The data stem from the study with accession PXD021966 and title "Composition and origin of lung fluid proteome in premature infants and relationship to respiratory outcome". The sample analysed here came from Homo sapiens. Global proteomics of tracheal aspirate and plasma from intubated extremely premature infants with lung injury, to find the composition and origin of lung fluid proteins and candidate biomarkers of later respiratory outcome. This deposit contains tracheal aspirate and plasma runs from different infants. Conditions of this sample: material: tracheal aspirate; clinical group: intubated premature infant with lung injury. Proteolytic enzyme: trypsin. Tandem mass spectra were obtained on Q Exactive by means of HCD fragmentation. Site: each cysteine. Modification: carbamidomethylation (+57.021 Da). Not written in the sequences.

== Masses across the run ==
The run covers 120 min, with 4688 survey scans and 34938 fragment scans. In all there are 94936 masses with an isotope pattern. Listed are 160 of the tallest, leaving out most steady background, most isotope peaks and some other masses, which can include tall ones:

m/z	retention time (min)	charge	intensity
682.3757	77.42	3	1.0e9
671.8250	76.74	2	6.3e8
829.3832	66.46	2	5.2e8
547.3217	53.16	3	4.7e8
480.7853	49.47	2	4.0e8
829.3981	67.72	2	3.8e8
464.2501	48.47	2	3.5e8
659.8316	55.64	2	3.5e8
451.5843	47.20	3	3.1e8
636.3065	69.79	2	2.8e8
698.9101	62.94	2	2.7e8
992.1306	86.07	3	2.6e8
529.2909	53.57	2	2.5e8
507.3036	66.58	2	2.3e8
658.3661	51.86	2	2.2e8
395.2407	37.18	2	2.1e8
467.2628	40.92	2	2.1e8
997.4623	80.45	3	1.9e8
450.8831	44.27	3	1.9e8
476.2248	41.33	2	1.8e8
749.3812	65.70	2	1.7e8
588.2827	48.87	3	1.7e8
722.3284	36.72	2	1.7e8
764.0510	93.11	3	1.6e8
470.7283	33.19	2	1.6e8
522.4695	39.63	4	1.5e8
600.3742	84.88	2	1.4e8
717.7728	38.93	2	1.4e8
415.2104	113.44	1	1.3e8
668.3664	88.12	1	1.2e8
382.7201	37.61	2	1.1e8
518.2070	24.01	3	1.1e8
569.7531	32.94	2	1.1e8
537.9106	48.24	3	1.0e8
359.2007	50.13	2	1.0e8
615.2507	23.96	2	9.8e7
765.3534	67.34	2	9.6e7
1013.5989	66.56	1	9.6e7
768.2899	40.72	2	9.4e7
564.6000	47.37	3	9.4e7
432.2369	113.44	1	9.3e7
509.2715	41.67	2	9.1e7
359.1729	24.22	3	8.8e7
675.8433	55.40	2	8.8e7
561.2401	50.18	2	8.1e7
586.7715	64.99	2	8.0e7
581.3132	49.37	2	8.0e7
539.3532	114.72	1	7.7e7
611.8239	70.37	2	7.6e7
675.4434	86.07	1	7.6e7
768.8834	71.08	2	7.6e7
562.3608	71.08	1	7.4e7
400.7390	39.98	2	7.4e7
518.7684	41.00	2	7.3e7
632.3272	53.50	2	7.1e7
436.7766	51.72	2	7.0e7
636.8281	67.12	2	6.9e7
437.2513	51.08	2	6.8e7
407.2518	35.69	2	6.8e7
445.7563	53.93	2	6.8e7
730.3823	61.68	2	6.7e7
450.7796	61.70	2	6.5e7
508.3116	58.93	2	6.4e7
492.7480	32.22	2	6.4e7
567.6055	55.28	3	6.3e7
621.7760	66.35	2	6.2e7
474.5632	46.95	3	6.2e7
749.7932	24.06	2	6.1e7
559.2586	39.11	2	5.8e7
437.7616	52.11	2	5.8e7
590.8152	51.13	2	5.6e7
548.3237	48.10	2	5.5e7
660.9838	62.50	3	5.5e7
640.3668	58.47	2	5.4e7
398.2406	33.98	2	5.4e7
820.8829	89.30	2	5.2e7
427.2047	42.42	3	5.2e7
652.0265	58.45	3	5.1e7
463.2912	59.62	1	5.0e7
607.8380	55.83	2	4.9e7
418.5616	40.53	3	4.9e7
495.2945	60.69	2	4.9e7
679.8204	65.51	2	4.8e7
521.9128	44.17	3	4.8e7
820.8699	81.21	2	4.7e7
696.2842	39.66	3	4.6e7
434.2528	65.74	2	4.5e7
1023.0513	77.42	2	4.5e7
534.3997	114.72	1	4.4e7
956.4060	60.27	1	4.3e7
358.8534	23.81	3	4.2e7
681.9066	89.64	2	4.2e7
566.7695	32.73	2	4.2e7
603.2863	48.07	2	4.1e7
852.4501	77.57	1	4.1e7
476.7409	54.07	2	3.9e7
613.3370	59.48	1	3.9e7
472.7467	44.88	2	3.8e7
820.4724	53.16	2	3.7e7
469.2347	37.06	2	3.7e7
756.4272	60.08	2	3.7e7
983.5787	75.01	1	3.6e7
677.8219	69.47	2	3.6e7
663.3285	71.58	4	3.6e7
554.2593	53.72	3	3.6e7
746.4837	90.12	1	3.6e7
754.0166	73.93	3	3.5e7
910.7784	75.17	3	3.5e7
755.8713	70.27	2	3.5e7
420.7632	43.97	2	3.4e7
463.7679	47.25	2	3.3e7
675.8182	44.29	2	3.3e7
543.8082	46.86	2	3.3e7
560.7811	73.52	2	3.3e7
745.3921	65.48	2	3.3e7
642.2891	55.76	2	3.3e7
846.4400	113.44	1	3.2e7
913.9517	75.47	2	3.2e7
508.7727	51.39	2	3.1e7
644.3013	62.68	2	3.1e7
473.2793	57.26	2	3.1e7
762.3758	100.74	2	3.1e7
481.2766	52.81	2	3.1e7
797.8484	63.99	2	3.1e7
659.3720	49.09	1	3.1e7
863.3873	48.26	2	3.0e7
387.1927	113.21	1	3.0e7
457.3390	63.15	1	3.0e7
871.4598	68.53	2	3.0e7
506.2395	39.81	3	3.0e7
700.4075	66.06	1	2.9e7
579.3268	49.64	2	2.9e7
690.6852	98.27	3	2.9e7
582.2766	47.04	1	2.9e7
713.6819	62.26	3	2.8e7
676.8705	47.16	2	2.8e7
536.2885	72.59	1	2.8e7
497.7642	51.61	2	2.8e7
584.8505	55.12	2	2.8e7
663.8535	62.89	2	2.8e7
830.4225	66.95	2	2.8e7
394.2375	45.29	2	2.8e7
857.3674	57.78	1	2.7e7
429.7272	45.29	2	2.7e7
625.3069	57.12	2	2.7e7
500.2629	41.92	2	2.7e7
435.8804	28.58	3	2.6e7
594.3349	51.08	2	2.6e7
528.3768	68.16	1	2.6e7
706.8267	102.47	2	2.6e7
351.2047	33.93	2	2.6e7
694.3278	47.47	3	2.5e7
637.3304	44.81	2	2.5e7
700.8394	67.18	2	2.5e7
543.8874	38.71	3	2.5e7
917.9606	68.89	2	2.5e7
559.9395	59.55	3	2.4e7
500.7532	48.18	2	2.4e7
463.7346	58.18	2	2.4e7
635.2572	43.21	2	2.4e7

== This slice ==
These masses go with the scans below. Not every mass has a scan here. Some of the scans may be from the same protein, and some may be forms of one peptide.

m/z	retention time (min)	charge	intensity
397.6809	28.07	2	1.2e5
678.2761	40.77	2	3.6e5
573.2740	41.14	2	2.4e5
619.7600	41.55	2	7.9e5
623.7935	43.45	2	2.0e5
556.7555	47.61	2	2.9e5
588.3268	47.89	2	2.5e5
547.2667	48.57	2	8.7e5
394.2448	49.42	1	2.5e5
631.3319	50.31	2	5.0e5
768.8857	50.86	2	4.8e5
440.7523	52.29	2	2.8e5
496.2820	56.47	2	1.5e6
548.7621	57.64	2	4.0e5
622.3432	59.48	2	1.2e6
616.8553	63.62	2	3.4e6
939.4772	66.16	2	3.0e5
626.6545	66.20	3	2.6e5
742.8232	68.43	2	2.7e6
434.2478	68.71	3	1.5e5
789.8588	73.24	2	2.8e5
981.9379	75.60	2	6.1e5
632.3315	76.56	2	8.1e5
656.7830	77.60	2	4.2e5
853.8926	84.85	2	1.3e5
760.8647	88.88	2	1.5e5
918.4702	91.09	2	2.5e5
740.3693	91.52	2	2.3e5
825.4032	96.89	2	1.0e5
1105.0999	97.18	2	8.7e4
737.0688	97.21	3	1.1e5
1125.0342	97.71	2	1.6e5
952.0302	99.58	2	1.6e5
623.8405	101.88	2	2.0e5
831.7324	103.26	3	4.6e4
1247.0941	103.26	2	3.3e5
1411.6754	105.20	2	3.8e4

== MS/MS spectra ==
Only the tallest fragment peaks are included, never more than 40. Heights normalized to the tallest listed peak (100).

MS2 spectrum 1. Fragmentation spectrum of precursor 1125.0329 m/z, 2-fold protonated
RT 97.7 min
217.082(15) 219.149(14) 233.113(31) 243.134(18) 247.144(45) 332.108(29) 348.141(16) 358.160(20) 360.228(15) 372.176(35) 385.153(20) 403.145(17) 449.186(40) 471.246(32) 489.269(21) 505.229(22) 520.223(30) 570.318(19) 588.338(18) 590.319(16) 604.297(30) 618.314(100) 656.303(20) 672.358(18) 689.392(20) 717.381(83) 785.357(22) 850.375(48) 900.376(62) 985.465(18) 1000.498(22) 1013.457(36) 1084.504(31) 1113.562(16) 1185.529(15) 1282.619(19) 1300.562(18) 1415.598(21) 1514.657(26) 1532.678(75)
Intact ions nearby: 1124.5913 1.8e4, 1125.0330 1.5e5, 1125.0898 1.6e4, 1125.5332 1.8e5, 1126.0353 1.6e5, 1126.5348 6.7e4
Fragment ions: 233.11: y2 +DV, 348.14: y3 +D, 449.19: y4 +T, 520.22: y5 +A, 1532.68: y14, 247.14: b2 +FV, 360.23: b3 +I, 489.27: b4 +E, 618.31: b5 +E, 717.38: b6 +V, 1000.50: b9 +PGE, 1514.66: y14-H2O, 219.15: a2, 590.32: a5, 217.08: internal-TD, 243.13: internal-IE, 332.11: internal-TDD, 358.16: internal-EEV, 372.18: internal-IEE, 403.15: internal-ATDD, 471.25: internal-VIEE, 656.30: internal-PGELMQ
Candidate: FVIEEVPGELMQEDLATDDV [high]
From: Gelsolin (GSN, P06396)

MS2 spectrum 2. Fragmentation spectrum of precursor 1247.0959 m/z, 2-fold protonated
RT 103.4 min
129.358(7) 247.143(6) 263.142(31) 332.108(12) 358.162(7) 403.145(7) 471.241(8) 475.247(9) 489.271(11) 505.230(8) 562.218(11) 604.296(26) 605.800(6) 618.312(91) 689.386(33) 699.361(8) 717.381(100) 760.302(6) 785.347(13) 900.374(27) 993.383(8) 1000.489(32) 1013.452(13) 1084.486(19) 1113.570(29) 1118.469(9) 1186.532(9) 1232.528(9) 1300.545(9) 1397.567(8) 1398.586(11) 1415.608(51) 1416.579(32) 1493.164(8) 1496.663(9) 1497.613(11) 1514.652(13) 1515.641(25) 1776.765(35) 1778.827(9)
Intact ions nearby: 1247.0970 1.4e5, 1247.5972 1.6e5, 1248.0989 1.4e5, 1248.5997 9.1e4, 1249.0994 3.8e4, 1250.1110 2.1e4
Relative to scan 1, the neutral mass is about 244.13 Da heavier. Shared peaks include that scan's b2, b4, b5, b6 and b9.
Fragment ions: 263.14: y2 +ML, 247.14: b2 +FV, 489.27: b4 +IE, 618.31: b5 +E, 717.38: b6 +V, 1000.49: b9 +PGE, 1113.57: b10 +L, 1232.53: y11-NH3, 699.36: b6-H2O, 689.39: a6, 332.11: internal-TDD, 358.16: internal-EEV, 403.15: internal-ATDD, 471.24: internal-VIEE
Candidate: FVIEEVPGELMQEDLATDDVML [fairly high]
From: Gelsolin (GSN, P06396)

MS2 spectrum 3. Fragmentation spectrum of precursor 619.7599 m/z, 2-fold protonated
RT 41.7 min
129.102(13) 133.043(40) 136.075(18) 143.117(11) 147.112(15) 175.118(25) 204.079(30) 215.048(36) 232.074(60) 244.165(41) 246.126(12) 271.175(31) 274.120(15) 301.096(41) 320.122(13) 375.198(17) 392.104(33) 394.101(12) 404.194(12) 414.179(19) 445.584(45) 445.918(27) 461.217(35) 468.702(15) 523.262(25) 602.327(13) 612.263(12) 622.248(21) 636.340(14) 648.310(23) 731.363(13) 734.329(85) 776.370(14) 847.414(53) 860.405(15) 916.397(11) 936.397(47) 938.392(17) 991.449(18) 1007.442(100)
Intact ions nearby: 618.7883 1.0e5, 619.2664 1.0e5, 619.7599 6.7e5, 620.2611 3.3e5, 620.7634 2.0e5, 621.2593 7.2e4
Fragment ions: 175.12: y1 +R, 602.33: y5, 731.36: y6 +E, 860.41: y7 +E, 991.45: y8 +M, 133.04: a1
Candidate: CSMEEAINER [fairly high]
From: Resistin (RETN, Q9HD89)

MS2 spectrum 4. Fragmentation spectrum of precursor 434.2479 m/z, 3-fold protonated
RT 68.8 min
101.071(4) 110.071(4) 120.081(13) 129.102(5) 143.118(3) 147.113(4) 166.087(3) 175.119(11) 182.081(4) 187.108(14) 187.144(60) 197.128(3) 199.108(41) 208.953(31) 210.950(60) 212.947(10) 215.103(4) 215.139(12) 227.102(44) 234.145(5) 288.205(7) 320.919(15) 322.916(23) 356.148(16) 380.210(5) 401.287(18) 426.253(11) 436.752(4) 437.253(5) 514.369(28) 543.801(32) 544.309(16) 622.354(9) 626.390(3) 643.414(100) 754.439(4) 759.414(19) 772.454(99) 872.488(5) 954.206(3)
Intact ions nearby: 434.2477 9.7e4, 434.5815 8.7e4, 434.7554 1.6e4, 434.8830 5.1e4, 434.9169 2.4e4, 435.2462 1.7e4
Fragment ions: 147.11: y1 +K, 234.15: y2 +S, 622.35: y5 +QIF, 759.41: y6 +H, 380.21: y6(2+), 436.75: y7(2+) +L, 543.80: y9(2+) +DV, 215.14: b2 +TL, 129.10: y1-H2O, 197.13: b2-H2O, 187.14: a2, 101.07: immonium Q, 110.07: immonium H, 120.08: immonium F
Candidate: TLDVLHQIFSK [high]
From: Polypyrimidine tract-binding protein 2 (PTBP2, Q9UKA9) (or a close relative)

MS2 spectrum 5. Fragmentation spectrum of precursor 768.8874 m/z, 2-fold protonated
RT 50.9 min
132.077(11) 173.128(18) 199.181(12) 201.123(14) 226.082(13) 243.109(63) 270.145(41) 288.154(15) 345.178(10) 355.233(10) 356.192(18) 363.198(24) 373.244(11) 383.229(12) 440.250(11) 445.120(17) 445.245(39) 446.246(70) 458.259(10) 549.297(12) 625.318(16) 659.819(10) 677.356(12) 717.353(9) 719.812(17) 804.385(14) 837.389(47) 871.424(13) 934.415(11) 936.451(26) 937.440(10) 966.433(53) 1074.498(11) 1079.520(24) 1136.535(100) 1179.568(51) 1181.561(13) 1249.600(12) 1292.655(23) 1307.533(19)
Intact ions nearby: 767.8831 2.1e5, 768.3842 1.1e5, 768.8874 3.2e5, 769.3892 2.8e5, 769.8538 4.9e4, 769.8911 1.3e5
Fragment ions: 363.20: y3 +TSR, 549.30: y5 +SV, 677.36: y6 +Q, 837.39: y7 +C, 966.43: y8 +E, 1079.52: y9 +L, 1136.54: y10 +G, 1249.60: y11 +I, 625.32: y11(2+), 201.12: b2 +IS, 288.15: b3 +S, 458.26: b5 +IG, 445.25: y4-NH3, 659.82: y12-H2O(2+), 270.15: b3-H2O, 383.23: b4-H2O, 440.25: b5-H2O, 173.13: a2, 345.18: internal-SSIG
Candidate: ISSIGLECQSVTSR [high]
From: Resistin (RETN, Q9HD89)

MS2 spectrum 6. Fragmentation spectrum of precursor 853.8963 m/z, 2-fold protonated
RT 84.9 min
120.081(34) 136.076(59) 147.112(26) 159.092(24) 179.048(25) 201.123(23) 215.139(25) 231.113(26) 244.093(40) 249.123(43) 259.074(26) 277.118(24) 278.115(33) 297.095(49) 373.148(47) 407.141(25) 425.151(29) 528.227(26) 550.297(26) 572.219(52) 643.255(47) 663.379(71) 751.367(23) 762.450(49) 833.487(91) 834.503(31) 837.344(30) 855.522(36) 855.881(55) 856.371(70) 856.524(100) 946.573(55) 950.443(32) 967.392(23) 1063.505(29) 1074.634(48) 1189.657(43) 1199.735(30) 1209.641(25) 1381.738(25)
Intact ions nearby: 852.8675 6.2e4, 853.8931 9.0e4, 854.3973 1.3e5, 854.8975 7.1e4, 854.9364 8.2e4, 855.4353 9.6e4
Fragment ions: 297.10: y2 +M[Oxidation]M, 425.15: y3 +Q, 278.12: b2 +NY, 856.37: b7, 407.14: y3-H2O, 136.08: immonium Y
Candidate: NYISQYSEIAIQM[Oxidation]M [low] or NYISQYSEIAIQMM[Oxidation] [very low]
These differ only in where the modification sits.
From: Prosaposin (PSAP, P07602), if the peptide is right

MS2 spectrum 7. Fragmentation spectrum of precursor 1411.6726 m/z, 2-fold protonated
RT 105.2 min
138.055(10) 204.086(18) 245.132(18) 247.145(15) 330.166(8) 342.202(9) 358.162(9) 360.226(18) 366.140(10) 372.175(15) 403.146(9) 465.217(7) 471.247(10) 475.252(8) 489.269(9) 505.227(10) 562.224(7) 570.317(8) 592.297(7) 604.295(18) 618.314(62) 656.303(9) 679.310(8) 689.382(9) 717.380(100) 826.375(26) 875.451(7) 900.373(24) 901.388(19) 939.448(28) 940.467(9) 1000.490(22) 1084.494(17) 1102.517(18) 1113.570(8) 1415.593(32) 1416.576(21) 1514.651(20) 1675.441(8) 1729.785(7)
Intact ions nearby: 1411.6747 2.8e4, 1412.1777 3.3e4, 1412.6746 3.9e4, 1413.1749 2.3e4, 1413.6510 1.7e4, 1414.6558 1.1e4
Compared with scan 2, the neutral mass is about 329.15 Da heavier. Shared peaks include that scan's b2, b4, b5, b6, b9 and b10. Moved by the same mass: scan 2's y2 to 592.30 (y5 here).
Fragment ions: 592.30: y5, 247.15: b2 +FV, 360.23: b3 +I, 489.27: b4 +E, 618.31: b5 +E, 717.38: b6 +V, 1000.49: b9 +PGE, 1113.57: b10 +L, 330.17: y3-H2O, 689.38: a6, 342.20: internal-VIE, 358.16: internal-EEV, 372.18: internal-IEE, 403.15: internal-ATDD, 656.30: internal-PGELMQ
Candidate: FVIEEVPGELMQEDLATDDVMLLDT [fairly high]
From: Gelsolin (GSN, P06396)

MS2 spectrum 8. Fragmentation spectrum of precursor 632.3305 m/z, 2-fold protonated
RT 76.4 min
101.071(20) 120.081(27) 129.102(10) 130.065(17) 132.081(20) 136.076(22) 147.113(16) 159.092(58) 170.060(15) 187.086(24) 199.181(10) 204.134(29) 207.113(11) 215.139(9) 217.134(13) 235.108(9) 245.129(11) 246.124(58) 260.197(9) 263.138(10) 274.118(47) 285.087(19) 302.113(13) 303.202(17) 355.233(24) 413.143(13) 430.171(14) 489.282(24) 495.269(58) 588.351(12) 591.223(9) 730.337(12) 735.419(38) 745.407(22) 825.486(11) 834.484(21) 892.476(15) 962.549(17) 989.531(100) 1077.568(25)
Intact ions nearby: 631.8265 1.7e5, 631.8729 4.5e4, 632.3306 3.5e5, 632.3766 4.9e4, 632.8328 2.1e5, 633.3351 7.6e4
Fragment ions: 147.11: y1 +K, 204.13: y2 +G, 303.20: y3 +V, 489.28: y4 +W, 588.35: y5 +V, 735.42: y6 +F, 834.48: y7 +V, 962.55: y8 +Q, 1077.57: y9 +D, 302.11: b2 +WD, 430.17: b3 +Q, 129.10: y1-H2O, 413.14: b3-NH3, 274.12: a2, 101.07: immonium Q, 120.08: immonium F, 159.09: immonium W
Candidate: WDQVFVWVGK [high]
From: Gelsolin (GSN, P06396)

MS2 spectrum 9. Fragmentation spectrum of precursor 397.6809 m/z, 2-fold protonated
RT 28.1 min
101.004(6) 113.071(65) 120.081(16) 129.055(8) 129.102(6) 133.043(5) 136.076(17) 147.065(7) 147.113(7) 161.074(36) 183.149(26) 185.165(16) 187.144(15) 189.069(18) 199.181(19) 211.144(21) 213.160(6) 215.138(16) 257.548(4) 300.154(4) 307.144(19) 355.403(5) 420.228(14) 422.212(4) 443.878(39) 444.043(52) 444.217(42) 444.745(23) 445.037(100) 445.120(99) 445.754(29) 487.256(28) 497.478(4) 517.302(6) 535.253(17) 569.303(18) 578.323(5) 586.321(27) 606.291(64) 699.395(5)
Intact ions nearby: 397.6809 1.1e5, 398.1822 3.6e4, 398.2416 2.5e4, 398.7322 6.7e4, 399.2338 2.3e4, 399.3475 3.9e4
Fragment ions: 147.11: y1 +K, 307.14: y2 +C, 420.23: y3 +I, 535.25: y4 +D, 606.29: y5 +A, 189.07: b2 +GM, 129.10: y1-H2O, 161.07: a2, 133.04: immonium C(cam)
Candidate: GMADICK [high]
From: Prosaposin (PSAP, P07602)

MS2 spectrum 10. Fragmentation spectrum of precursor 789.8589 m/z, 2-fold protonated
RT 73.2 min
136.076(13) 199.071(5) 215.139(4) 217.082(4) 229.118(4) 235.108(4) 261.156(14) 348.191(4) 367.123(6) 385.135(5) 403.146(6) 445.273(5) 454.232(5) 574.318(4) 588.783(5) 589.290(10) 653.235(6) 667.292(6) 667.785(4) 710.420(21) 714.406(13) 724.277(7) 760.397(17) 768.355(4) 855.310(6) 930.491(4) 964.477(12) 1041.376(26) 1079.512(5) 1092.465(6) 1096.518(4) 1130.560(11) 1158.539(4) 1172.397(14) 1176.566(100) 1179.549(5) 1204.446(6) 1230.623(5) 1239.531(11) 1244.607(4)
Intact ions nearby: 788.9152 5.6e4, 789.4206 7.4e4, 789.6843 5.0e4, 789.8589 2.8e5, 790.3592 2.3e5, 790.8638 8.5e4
Fragment ions: 261.16: y3 +GGK, 445.27: y5 +AL, 574.32: y6 +E, 760.40: y7 +W, 454.23: y8(2+) +F, 964.48: y9 +G, 1079.51: y10 +D, 1176.57: y11 +P, 588.78: y11(2+), 403.15: b4, 1158.54: y11-H2O, 385.14: b4-H2O, 199.07: internal-SE-H2O, 217.08: internal-SE
Candidate: EGSEPDGFWEALGGK [fairly high]
From: Gelsolin (GSN, P06396)

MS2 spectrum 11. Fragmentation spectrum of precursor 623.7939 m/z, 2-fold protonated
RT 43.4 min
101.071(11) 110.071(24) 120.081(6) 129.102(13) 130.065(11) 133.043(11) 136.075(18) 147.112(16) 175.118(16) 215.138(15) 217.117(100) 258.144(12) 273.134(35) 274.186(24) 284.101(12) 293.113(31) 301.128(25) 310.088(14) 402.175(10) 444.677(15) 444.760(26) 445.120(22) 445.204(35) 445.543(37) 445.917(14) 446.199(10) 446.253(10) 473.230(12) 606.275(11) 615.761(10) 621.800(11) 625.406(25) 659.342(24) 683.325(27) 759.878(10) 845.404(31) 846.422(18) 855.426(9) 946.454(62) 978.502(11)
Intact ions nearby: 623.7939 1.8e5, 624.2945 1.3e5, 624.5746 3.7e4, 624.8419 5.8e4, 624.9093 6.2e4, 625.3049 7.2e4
Fragment ions: 175.12: y1 +R, 274.19: y2 +V, 659.34: y6, 845.40: y8 +GE, 946.45: y9 +T, 301.13: b2 +NW, 402.18: b3 +T, 284.10: b2-NH3, 273.13: a2
Candidate: NWTGEGVNDVR [high]
From: Drebrin-like protein (DBNL, Q9UJU6)

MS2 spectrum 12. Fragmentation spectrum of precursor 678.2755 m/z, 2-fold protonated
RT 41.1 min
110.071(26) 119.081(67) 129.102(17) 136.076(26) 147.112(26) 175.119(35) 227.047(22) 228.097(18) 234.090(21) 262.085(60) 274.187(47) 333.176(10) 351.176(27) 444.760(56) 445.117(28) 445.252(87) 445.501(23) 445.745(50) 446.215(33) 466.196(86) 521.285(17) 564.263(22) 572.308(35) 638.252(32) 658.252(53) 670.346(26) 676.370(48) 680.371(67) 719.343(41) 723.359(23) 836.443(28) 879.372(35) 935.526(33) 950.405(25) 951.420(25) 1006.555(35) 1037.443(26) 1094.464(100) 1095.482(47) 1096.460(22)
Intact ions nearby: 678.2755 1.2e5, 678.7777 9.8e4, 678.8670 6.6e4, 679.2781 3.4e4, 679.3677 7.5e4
Fragment ions: 175.12: y1 +R, 274.19: y2 +V, 719.34: y6, 879.37: y7 +C, 950.41: y8 +A, 1037.44: y9 +S, 1094.46: y10 +G, 262.09: b2 +TC, 234.09: a2
Candidate: TCGSACGSWDVR [high]
From: Resistin (RETN, Q9HD89)

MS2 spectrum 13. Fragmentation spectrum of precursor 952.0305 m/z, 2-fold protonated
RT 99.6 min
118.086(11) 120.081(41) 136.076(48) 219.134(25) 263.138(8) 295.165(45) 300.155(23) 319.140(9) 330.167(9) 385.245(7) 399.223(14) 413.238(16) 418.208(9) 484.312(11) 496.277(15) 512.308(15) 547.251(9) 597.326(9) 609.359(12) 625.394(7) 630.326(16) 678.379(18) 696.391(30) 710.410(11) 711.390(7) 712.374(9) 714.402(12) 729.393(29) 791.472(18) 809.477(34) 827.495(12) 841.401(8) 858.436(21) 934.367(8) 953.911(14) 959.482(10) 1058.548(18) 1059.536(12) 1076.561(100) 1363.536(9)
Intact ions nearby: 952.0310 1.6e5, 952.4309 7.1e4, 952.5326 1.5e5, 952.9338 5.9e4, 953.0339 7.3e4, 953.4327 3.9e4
Fragment ions: 118.09: y1 +V, 219.13: y2 +T, 1076.56: y10, 300.16: b3 +LGE, 413.24: b4 +I, 512.31: b5 +V, 714.40: b7 +TT, 330.17: y3-H2O, 1058.55: y10-H2O, 1059.54: y10-NH3, 696.39: b7-H2O, 809.48: b8-H2O, 385.25: a4, 484.31: a5, 319.14: internal-GFN, 399.22: internal-GEIV, 418.21: internal-GFNV, 630.33: internal-PTIGFN, 120.08: immonium F
Candidate: LGEIVTTIPTIGFNVETV [fairly high]
From: ADP-ribosylation factor 1 (ARF1, P84077) (or a close relative)

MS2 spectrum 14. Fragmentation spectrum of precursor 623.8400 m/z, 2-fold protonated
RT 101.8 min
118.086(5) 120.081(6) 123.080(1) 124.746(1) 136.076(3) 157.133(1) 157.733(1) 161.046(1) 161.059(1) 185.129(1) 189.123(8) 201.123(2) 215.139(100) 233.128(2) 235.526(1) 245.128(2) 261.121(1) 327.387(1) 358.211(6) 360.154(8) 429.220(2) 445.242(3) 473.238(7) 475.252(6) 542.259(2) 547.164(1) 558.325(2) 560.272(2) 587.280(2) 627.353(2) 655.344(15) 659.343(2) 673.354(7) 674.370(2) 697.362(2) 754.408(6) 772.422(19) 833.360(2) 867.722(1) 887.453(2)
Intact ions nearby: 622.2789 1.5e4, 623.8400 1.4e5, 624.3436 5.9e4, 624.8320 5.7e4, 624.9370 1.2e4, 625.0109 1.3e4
Fragment ions: 118.09: y1 +V, 215.14: y2 +P, 475.25: y4 +PY, 360.15: b3 +DPF, 473.24: b4 +L, 560.27: b5 +S, 673.35: b6 +L, 772.42: b7 +V, 542.26: b5-H2O, 655.34: b6-H2O, 754.41: b7-H2O, 445.24: a4, 201.12: internal-LS, 233.13: internal-PY-CO, 245.13: internal-PF, 261.12: internal-PY, 358.21: internal-PFL, 558.33: internal-PFLSL, 120.08: immonium F, 136.08: immonium Y
Candidate: DPFLSLVPYPV [high]
From: Platelet glycoprotein 4 (CD36, P16671)

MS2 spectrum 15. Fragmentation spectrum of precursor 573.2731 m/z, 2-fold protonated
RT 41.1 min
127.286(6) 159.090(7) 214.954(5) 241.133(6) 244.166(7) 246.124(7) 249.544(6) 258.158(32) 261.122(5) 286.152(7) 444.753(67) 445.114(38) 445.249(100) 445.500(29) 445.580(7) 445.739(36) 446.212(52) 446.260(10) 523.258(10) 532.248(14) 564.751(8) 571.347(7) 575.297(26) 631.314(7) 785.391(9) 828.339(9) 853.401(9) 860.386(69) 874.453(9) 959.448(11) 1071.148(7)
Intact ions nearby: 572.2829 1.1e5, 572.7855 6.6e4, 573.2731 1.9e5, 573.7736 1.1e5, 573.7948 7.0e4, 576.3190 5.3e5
Fragment ions: 244.17: y2 +PK, 532.25: y4 +QC, 631.31: y5 +V, 860.39: y7 +DN, 959.45: y8 +V, 286.15: b2 +WV, 258.16: a2, 564.75: parent-NH3(2+), 159.09: immonium W
Candidate: WVDNVQCPK [high]
From: Scavenger receptor cysteine-rich type 1 protein M130 (CD163, Q86VB7)

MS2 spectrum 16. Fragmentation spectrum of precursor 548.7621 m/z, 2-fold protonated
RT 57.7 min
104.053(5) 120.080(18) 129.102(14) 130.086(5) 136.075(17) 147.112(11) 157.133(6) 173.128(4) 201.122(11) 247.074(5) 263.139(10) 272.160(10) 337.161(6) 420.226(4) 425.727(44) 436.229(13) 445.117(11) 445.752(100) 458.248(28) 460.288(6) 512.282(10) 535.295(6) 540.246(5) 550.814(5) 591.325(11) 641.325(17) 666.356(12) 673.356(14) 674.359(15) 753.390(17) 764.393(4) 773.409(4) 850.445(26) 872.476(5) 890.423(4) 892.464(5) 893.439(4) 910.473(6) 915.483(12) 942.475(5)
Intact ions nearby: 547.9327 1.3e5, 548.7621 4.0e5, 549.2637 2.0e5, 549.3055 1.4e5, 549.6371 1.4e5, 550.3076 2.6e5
Fragment ions: 147.11: y1 +K, 420.23: y3 +CL, 666.36: y5 +FV, 753.39: y6 +S, 850.45: y7 +P, 425.73: y7(2+), 247.07: b2 +MD, 129.10: y1-H2O, 130.09: y1-NH3, 540.25: parent-NH3(2+), 104.05: immonium M, 120.08: immonium F
Candidate: MDPSFVCLK [high]
From: Prosaposin (PSAP, P07602)

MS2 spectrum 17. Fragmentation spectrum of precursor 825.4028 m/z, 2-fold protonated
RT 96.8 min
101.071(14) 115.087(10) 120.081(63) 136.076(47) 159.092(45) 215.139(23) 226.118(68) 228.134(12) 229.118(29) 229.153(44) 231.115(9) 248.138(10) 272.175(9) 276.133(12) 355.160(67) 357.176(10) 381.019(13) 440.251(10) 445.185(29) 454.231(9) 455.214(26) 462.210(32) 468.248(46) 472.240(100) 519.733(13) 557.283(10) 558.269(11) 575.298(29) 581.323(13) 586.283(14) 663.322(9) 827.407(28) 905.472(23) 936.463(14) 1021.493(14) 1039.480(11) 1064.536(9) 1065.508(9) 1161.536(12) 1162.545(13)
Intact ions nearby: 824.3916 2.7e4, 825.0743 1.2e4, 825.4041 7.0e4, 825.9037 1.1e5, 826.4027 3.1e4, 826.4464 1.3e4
Fragment ions: 472.24: y4, 586.28: y5 +N, 276.13: b2 +QF, 462.21: b3 +W, 575.30: b4 +I, 936.46: b7 +FDV, 1064.54: b8 +Q, 229.12: y2-H2O, 357.18: y3-H2O, 454.23: y4-H2O, 455.21: y4-NH3, 445.19: b3-NH3, 557.28: b4-H2O, 558.27: b4-NH3, 1161.54: b9-NH3, 101.07: a1, 248.14: a2, 226.12: internal-PQ, 228.13: internal-VQ, 355.16: internal-PQE, 120.08: immonium F, 159.09: immonium W, 1162.55: b9-NH3+i
Candidate: QFWIFDVQNPQEV [high]
From: Platelet glycoprotein 4 (CD36, P16671)

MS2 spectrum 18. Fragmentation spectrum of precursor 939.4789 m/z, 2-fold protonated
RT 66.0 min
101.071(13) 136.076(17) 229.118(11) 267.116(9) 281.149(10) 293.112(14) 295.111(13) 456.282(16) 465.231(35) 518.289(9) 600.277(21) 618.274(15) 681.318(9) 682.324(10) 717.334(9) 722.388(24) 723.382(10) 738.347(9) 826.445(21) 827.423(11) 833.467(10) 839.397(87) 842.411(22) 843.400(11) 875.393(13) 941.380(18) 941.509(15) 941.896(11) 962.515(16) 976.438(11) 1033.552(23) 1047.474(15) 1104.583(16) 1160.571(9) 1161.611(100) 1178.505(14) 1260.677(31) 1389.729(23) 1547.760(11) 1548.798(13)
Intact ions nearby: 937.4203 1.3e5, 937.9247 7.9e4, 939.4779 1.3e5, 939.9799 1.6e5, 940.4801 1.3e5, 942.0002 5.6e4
Fragment ions: 518.29: y4, 833.47: y7 +TTL, 962.52: y8 +E, 1033.55: y9 +A, 1104.58: y10 +A, 1161.61: y11 +G, 1260.68: y12 +V, 1389.73: y13 +E, 1547.76: y15 +SA, 618.27: b6, 717.33: b7 +V, 101.07: immonium Q
Candidate: TTQSAEVGAAETTLTELR [high]
From: Keratin, type I cytoskeletal 18 (KRT18, P05783) (or a close relative)

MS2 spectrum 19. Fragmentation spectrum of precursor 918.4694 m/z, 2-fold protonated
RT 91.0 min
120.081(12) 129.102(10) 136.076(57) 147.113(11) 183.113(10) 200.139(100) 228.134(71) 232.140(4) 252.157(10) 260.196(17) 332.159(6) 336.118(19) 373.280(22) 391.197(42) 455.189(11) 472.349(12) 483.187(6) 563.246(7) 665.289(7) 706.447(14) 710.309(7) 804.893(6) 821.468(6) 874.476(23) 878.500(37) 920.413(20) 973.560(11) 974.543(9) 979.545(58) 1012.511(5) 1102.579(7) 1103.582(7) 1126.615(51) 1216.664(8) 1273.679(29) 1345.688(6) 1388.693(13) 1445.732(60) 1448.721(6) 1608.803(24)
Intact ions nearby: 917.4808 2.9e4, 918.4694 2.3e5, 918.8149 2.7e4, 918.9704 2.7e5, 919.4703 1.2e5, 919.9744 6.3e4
Fragment ions: 147.11: y1 +K, 260.20: y2 +L, 373.28: y3 +I, 472.35: y4 +V, 706.45: y6 +AY, 821.47: y7 +D, 878.50: y8 +G, 979.55: y9 +T, 1126.62: y10 +F, 1273.68: y11 +F, 1388.69: y12 +D, 1445.73: y13 +G, 1608.80: y14 +Y, 804.89: y14(2+), 228.13: b2 +NL, 391.20: b3 +Y, 563.25: b5 +GD, 710.31: b6 +F, 129.10: y1-H2O, 200.14: a2, 336.12: internal-YGD, 483.19: internal-YGDF, 120.08: immonium F, 136.08: immonium Y
Candidate: NLYGDFFTGDAYVILK [high]
From: Gelsolin (GSN, P06396)

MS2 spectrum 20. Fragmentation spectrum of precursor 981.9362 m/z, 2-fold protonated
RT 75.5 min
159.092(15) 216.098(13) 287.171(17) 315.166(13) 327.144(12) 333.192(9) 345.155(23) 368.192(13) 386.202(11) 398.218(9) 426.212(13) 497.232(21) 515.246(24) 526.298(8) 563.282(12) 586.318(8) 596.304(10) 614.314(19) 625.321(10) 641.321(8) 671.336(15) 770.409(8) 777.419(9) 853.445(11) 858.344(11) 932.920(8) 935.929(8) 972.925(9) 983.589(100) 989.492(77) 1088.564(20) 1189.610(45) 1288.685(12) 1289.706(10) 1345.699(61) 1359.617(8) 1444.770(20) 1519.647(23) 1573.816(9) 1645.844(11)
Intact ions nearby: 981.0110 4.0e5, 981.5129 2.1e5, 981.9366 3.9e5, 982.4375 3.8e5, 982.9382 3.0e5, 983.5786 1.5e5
Fragment ions: 526.30: y5, 641.32: y6 +D, 1359.62: y12, 1519.65: y13 +C, 345.16: b3 +WGT, 327.14: b3-H2O, 426.21: b4-H2O, 858.34: b15-NH3(2+), 972.93: parent-H2O(2+), 159.09: immonium W
Candidate: WGTVCDDNFNIDHASVI [fairly high]
From: Scavenger receptor cysteine-rich type 1 protein M130 (CD163, Q86VB7)

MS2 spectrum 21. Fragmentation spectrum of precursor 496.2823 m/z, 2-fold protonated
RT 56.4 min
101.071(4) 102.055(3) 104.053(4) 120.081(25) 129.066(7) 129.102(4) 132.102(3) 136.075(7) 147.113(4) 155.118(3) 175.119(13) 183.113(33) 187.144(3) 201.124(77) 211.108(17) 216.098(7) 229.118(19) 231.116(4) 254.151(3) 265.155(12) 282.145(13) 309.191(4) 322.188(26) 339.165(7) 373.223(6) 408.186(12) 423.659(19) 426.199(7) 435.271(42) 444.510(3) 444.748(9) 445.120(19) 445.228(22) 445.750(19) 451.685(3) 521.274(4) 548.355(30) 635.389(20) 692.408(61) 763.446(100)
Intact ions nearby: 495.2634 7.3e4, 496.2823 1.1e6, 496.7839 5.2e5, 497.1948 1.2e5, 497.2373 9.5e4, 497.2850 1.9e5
Fragment ions: 175.12: y1 +R, 322.19: y2 +F, 435.27: y3 +I, 548.36: y4 +L, 635.39: y5 +S, 692.41: y6 +G, 763.45: y7 +A, 229.12: b2 +EV, 309.19: y5-H2O(2+), 373.22: y7-H2O(2+), 211.11: b2-H2O, 282.15: b3-H2O, 339.17: b4-H2O, 426.20: b5-H2O, 102.06: a1, 201.12: a2, 101.07: internal-AG-CO, 129.07: internal-AG, 216.10: internal-AGS, 120.08: immonium F
Candidate: EVAGSLIFR [high]
From: Resistin (RETN, Q9HD89)

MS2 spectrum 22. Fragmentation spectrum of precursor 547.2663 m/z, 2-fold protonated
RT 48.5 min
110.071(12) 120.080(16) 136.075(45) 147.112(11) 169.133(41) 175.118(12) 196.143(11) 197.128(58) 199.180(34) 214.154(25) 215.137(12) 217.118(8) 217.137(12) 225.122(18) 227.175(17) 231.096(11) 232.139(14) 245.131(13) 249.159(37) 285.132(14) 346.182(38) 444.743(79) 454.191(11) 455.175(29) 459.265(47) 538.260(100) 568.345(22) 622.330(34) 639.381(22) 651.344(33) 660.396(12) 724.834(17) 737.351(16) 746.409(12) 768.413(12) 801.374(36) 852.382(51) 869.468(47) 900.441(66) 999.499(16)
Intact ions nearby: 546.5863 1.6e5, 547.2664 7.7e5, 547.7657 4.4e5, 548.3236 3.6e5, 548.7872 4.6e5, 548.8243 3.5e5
Fragment ions: 175.12: y1 +R, 232.14: y2 +G, 346.18: y3 +N, 459.27: y4 +L, 622.33: y5 +Y, 737.35: y6 +D, 852.38: y7 +D, 225.12: b2-NH3, 454.19: b4-H2O, 455.18: b4-NH3, 214.15: a2, 538.26: parent-H2O(2+), 136.08: immonium Y
Candidate: QLDDYLNGR [high]
From: Gelsolin (GSN, P06396)

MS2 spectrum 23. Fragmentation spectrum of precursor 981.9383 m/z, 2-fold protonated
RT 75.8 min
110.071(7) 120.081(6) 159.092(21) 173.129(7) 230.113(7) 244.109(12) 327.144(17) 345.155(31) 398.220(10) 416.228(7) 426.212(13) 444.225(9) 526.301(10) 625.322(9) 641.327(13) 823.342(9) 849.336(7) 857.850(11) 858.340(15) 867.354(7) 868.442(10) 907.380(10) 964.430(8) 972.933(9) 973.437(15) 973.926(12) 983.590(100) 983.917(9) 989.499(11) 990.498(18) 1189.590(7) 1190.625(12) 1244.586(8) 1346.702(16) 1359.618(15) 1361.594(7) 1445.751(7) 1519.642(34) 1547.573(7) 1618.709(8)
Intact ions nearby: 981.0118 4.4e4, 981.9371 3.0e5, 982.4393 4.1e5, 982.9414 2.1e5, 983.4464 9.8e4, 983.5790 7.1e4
Same precursor as scan 20 and at about the same time. The peaks in common include that scan's b3, y5, y6, y12 and y13.
Fragment ions: 526.30: y5, 641.33: y6 +D, 868.44: y8 +NI, 1244.59: y11 +DNF, 1359.62: y12 +D, 1519.64: y13 +C, 1618.71: y14 +V, 244.11: b2 +WG, 345.16: b3 +T, 444.23: b4 +V, 823.34: b14(2+), 327.14: b3-H2O, 426.21: b4-H2O, 857.85: b15-H2O(2+), 858.34: b15-NH3(2+), 907.38: b16-H2O(2+), 416.23: a4, 972.93: parent-H2O(2+), 973.44: parent-NH3(2+), 110.07: immonium H, 120.08: immonium F, 159.09: immonium W
Candidate: WGTVCDDNFNIDHASVI [high]
From: Scavenger receptor cysteine-rich type 1 protein M130 (CD163, Q86VB7)

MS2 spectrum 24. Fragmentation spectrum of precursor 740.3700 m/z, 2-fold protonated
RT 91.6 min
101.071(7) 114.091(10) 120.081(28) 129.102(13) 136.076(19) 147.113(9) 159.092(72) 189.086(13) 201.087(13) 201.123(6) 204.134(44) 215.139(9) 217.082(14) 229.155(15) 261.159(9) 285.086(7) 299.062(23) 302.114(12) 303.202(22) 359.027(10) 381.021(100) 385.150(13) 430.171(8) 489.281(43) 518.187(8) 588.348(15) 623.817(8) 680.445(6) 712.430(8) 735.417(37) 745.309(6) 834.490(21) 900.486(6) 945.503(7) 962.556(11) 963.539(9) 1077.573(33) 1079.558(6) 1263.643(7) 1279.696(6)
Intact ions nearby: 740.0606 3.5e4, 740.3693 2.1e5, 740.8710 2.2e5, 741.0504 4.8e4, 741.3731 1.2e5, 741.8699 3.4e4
Compared with scan 8, this peptide measures about 216.08 Da heavier. Recurring here: that scan's y1, y2, y3, y4, y5, y6, y7 and y9. Moved by the same mass: that scan's b2 to 518.19 (b4 here).
Fragment ions: 147.11: y1 +K, 204.13: y2 +G, 303.20: y3 +V, 489.28: y4 +W, 588.35: y5 +V, 735.42: y6 +F, 834.49: y7 +V, 1077.57: y9 +DQ, 1263.64: y10 +W, 217.08: b2 +DT, 518.19: b4 +WD, 745.31: b6 +QV, 129.10: y1-H2O, 623.82: y10-NH3(2+), 385.15: b3-H2O, 189.09: a2, 302.11: internal-WD, 430.17: internal-WDQ, 101.07: immonium Q, 120.08: immonium F, 159.09: immonium W
Candidate: DTWDQVFVWVGK [high]
From: Gelsolin (GSN, P06396)

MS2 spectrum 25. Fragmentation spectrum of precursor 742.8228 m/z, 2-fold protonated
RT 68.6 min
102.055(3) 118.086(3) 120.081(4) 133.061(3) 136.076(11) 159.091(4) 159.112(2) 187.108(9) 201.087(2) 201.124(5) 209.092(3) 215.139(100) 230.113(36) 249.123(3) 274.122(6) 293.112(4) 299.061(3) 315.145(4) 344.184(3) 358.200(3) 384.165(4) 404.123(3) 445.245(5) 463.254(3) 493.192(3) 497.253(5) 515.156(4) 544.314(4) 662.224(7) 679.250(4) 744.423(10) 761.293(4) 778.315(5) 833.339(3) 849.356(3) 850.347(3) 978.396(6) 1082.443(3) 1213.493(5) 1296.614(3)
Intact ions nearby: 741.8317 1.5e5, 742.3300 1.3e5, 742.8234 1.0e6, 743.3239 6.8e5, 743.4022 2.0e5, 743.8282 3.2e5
Fragment ions: 118.09: y1 +V, 215.14: y2 +P, 344.18: y3 +E, 404.12: b3 +QCD, 679.25: b5 +QF, 778.32: b6 +V, 849.36: b7 +A, 978.40: b8 +E, 515.16: b4-NH3, 662.22: b5-NH3, 761.29: b6-NH3, 201.09: internal-AE, 293.11: internal-EY, 493.19: internal-AEYE, 102.06: immonium E, 120.08: immonium F, 136.08: immonium Y
Candidate: QCDQFVAEYEPV [high]
From: Prosaposin (PSAP, P07602)

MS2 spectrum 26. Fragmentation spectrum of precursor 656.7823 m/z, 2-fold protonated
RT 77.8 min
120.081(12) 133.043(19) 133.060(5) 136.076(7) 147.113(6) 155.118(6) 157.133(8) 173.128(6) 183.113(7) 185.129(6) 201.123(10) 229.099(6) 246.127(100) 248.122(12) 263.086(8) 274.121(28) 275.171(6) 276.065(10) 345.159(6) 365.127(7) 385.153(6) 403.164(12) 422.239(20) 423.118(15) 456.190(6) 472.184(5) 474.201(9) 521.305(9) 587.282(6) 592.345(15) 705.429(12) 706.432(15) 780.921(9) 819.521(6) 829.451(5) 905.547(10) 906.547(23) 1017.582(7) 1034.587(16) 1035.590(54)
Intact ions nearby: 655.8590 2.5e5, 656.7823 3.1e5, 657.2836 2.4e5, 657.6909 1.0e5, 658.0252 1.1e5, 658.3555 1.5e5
Fragment ions: 263.09: y2 +DE, 423.12: y3 +C, 403.16: b3 +EIC, 474.20: b4 +A, 587.28: b5 +L, 385.15: b3-H2O, 456.19: b4-H2O, 120.08: immonium F, 133.04: immonium C(cam)
Candidate: EICALVGFCDE [fairly high]
From: Prosaposin (PSAP, P07602)

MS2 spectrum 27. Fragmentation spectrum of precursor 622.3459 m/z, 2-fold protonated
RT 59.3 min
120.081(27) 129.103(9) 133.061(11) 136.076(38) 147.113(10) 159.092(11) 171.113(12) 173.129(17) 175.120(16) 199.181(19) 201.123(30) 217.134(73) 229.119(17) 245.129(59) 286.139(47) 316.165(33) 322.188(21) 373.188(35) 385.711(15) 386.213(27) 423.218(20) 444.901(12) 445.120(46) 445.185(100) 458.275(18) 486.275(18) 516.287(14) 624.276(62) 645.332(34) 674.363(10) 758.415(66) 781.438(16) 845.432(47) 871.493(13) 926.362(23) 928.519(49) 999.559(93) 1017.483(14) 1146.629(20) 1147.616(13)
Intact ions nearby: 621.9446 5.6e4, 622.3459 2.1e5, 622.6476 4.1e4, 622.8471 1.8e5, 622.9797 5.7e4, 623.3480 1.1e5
Fragment ions: 175.12: y1 +R, 645.33: y6, 758.42: y7 +L, 871.49: y8 +L, 373.19: b3 +LVC, 486.28: b4 +L
Candidate: LVCLLPSSQAR [fairly high]
From: Meiosis regulator and mRNA stability factor 1 (MARF1, Q9Y4F3)

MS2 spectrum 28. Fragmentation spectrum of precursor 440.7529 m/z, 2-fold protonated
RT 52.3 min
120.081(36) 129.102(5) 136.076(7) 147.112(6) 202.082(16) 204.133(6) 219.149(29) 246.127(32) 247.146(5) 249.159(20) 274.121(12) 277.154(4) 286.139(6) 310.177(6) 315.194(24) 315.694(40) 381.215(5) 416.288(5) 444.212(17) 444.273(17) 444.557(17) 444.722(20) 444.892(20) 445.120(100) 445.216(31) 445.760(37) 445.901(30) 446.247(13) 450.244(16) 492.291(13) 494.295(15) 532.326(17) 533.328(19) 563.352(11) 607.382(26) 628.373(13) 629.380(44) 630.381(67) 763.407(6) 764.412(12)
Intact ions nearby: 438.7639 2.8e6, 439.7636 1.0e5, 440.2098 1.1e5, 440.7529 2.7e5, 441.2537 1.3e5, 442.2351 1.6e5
Fragment ions: 147.11: y1 +K, 310.18: y2 +Y, 381.22: y3 +A, 494.30: y4 +L, 607.38: y5 +L, 274.12: b2 +CL, 129.10: y1-H2O, 246.13: a2, 136.08: immonium Y
Candidate: CLLLAYK [fairly high]
From: Serine/threonine-protein phosphatase PP1-beta catalytic subunit (PPP1CB, P62140) (or a close relative)

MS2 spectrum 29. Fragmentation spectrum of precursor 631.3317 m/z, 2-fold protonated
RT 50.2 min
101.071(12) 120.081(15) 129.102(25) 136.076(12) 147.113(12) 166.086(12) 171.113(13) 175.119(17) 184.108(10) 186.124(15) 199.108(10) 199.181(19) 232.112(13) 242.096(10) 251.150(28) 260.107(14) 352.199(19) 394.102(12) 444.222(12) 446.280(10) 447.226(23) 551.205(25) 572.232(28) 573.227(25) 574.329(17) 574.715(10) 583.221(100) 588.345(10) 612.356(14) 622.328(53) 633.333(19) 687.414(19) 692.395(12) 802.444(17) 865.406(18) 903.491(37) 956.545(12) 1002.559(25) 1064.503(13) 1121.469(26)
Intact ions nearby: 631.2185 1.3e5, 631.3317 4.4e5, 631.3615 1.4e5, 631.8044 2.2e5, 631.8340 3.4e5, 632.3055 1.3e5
Fragment ions: 175.12: y1 +R, 574.33: y5, 687.41: y6 +I, 802.44: y7 +D, 903.49: y8 +T, 1002.56: y9 +V, 260.11: b2 +QM, 242.10: b2-H2O, 101.07: a1, 232.11: a2, 622.33: parent-H2O(2+)
Candidate: QMVTDIQTAVR [high]
From: Prosaposin (PSAP, P07602)

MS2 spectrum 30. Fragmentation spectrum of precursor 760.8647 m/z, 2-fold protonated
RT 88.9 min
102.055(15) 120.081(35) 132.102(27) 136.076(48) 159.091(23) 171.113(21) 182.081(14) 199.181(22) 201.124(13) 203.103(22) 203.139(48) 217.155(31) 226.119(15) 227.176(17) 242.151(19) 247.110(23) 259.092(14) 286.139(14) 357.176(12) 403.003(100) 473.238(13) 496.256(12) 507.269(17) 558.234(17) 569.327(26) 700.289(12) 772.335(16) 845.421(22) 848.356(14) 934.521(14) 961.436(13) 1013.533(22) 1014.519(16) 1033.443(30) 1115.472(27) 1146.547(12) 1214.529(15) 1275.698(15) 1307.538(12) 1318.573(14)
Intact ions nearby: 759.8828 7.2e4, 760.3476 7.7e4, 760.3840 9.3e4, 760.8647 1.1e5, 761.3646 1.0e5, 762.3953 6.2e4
Fragment ions: 132.10: y1 +L, 203.14: y2 +A, 227.18: b2 +LL, 772.34: b7, 1033.44: b9 +FN, 1318.57: b12 +LGD, 357.18: y4-H2O, 199.18: a2, 286.14: internal-LGD, 102.06: immonium E, 120.08: immonium F
Candidate: LLEDGEDFNLGDAL [fairly high]
From: Keratin, type I cytoskeletal 18 (KRT18, P05783) (or a close relative)

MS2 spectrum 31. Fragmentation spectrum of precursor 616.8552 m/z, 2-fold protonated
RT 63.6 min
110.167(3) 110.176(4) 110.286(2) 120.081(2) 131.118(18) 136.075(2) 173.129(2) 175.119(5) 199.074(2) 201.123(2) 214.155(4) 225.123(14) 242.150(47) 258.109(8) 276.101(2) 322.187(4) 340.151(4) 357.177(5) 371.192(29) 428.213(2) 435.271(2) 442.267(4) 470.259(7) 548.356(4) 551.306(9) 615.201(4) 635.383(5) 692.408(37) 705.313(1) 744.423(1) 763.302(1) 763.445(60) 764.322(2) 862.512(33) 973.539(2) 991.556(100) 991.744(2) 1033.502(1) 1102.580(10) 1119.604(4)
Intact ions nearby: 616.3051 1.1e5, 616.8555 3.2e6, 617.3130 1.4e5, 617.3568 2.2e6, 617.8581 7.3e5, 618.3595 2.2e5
Relative to scan 21, this peptide measures about 241.15 Da heavier. Recurring here: that scan's y1, y2, y3, y4, y5, y6 and y7. Moved by the same mass: that scan's b2 to 470.26 (b4 here).
Fragment ions: 175.12: y1 +R, 322.19: y2 +F, 435.27: y3 +I, 548.36: y4 +L, 635.38: y5 +S, 692.41: y6 +G, 763.45: y7 +A, 862.51: y8 +V, 991.56: y9 +E, 1119.60: y10 +Q, 242.15: b2 +IQ, 371.19: b3 +E, 470.26: b4 +V, 973.54: y9-H2O, 1102.58: y10-NH3, 551.31: y10-H2O(2+), 225.12: b2-NH3, 214.16: a2, 442.27: a4, 173.13: internal-SL-CO, 201.12: internal-SL, 258.11: internal-QE, 357.18: internal-QEV, 428.21: internal-QEVA, 120.08: immonium F
Candidate: IQEVAGSLIFR [high]
From: Resistin (RETN, Q9HD89)

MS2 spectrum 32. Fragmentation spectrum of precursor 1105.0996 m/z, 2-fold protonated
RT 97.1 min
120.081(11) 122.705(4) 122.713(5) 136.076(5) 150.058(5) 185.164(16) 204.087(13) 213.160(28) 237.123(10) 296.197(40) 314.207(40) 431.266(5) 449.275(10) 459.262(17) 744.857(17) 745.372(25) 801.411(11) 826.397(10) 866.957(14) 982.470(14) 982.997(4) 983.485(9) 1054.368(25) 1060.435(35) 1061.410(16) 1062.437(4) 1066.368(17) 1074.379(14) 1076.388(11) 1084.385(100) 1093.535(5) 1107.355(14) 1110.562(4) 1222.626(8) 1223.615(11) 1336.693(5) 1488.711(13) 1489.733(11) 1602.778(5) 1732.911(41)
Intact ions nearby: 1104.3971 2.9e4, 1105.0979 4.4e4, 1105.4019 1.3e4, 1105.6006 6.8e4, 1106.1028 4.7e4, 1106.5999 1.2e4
Fragment ions: 826.40: y7, 982.47: y9 +GV, 1110.56: y10 +Q, 1223.62: y11 +L, 1336.69: y12 +L, 1732.91: y16, 866.96: y16(2+), 213.16: b2 +IV, 314.21: b3 +T, 983.00: b18(2+), 1093.54: y10-NH3, 296.20: b3-H2O, 459.26: b4-H2O, 185.16: a2, 136.08: immonium Y
Candidate: IVTYPGELLLQGVHDDVDII [fairly high]
From: Costars family protein ABRACL (ABRACL, Q9P1F3)

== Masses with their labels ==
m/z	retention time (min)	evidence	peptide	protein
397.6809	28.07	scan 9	GMADICK	PSAP
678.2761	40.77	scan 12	TCGSACGSWDVR	RETN
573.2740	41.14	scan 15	WVDNVQCPK	CD163
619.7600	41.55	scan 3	CSMEEAINER	RETN
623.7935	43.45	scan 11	NWTGEGVNDVR	DBNL
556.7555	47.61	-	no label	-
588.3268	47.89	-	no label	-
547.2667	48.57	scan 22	QLDDYLNGR	GSN
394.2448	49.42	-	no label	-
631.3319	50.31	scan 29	QMVTDIQTAVR	PSAP
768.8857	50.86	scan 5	ISSIGLECQSVTSR	RETN
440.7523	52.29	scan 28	CLLLAYK	PPP1CB (or a close relative)
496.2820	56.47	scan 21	EVAGSLIFR	RETN
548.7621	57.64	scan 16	MDPSFVCLK	PSAP
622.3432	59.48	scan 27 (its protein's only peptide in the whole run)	LVCLLPSSQAR	MARF1 (rests on one peptide)
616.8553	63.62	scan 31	IQEVAGSLIFR	RETN
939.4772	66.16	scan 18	TTQSAEVGAAETTLTELR	KRT18 (or a close relative)
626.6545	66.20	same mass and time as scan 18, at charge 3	TTQSAEVGAAETTLTELR	KRT18 (or a close relative)
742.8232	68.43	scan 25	QCDQFVAEYEPV	PSAP
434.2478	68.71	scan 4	TLDVLHQIFSK	PTBP2 (or a close relative)
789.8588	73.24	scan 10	EGSEPDGFWEALGGK	GSN
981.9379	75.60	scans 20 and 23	WGTVCDDNFNIDHASVI	CD163
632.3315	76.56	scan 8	WDQVFVWVGK	GSN
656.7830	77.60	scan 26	EICALVGFCDE	PSAP
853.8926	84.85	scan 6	NYISQYSEIAIQM[Oxidation]M (uncertain)	PSAP, if the peptide is right
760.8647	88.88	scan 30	LLEDGEDFNLGDAL	KRT18 (or a close relative)
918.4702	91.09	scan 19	NLYGDFFTGDAYVILK	GSN
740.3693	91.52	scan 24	DTWDQVFVWVGK	GSN
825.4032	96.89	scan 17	QFWIFDVQNPQEV	CD36
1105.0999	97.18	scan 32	IVTYPGELLLQGVHDDVDII	ABRACL
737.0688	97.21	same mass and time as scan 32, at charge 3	IVTYPGELLLQGVHDDVDII	ABRACL
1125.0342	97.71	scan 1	FVIEEVPGELMQEDLATDDV	GSN
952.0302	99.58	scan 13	LGEIVTTIPTIGFNVETV	ARF1 (or a close relative)
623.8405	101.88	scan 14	DPFLSLVPYPV	CD36
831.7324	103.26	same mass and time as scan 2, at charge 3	FVIEEVPGELMQEDLATDDVML	GSN
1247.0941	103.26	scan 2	FVIEEVPGELMQEDLATDDVML	GSN
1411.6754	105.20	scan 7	FVIEEVPGELMQEDLATDDVMLLDT	GSN

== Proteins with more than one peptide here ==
- Scans 1, 2, 7, 8, 10, 19, 22 and 24: 8 peptides of Gelsolin (GSN, P06396). These scans cover residues 84-99, 134-142, 634-648 and 679-713 of its 782 residues.
- Scans 3, 5, 12, 21 and 31: 5 peptides of Resistin (RETN, Q9HD89). These scans cover residues 22-42, 44-57 and 73-84 of its 108 residues.
- Scans 9, 16, 25, 26 and 29: 5 peptides of Prosaposin (PSAP, P07602). These scans cover residues 203-213, 236-242, 263-273, 450-461 and 470-478 of its 524 residues. Scan 6 may belong here too.
- Scans 14 and 17: 2 peptides of Platelet glycoprotein 4 (CD36, P16671). These scans cover residues 64-76 and 184-194 of its 472 residues.
- Scans 15, 20 and 23: 2 peptides of Scavenger receptor cysteine-rich type 1 protein M130 (CD163, Q86VB7). These scans cover residues 180-196 and 889-897 of its 1156 residues.
- Scans 18 and 30: 2 peptides of Keratin, type I cytoskeletal 18 (KRT18, P05783). These scans cover residues 283-300 and 383-396 of its 430 residues.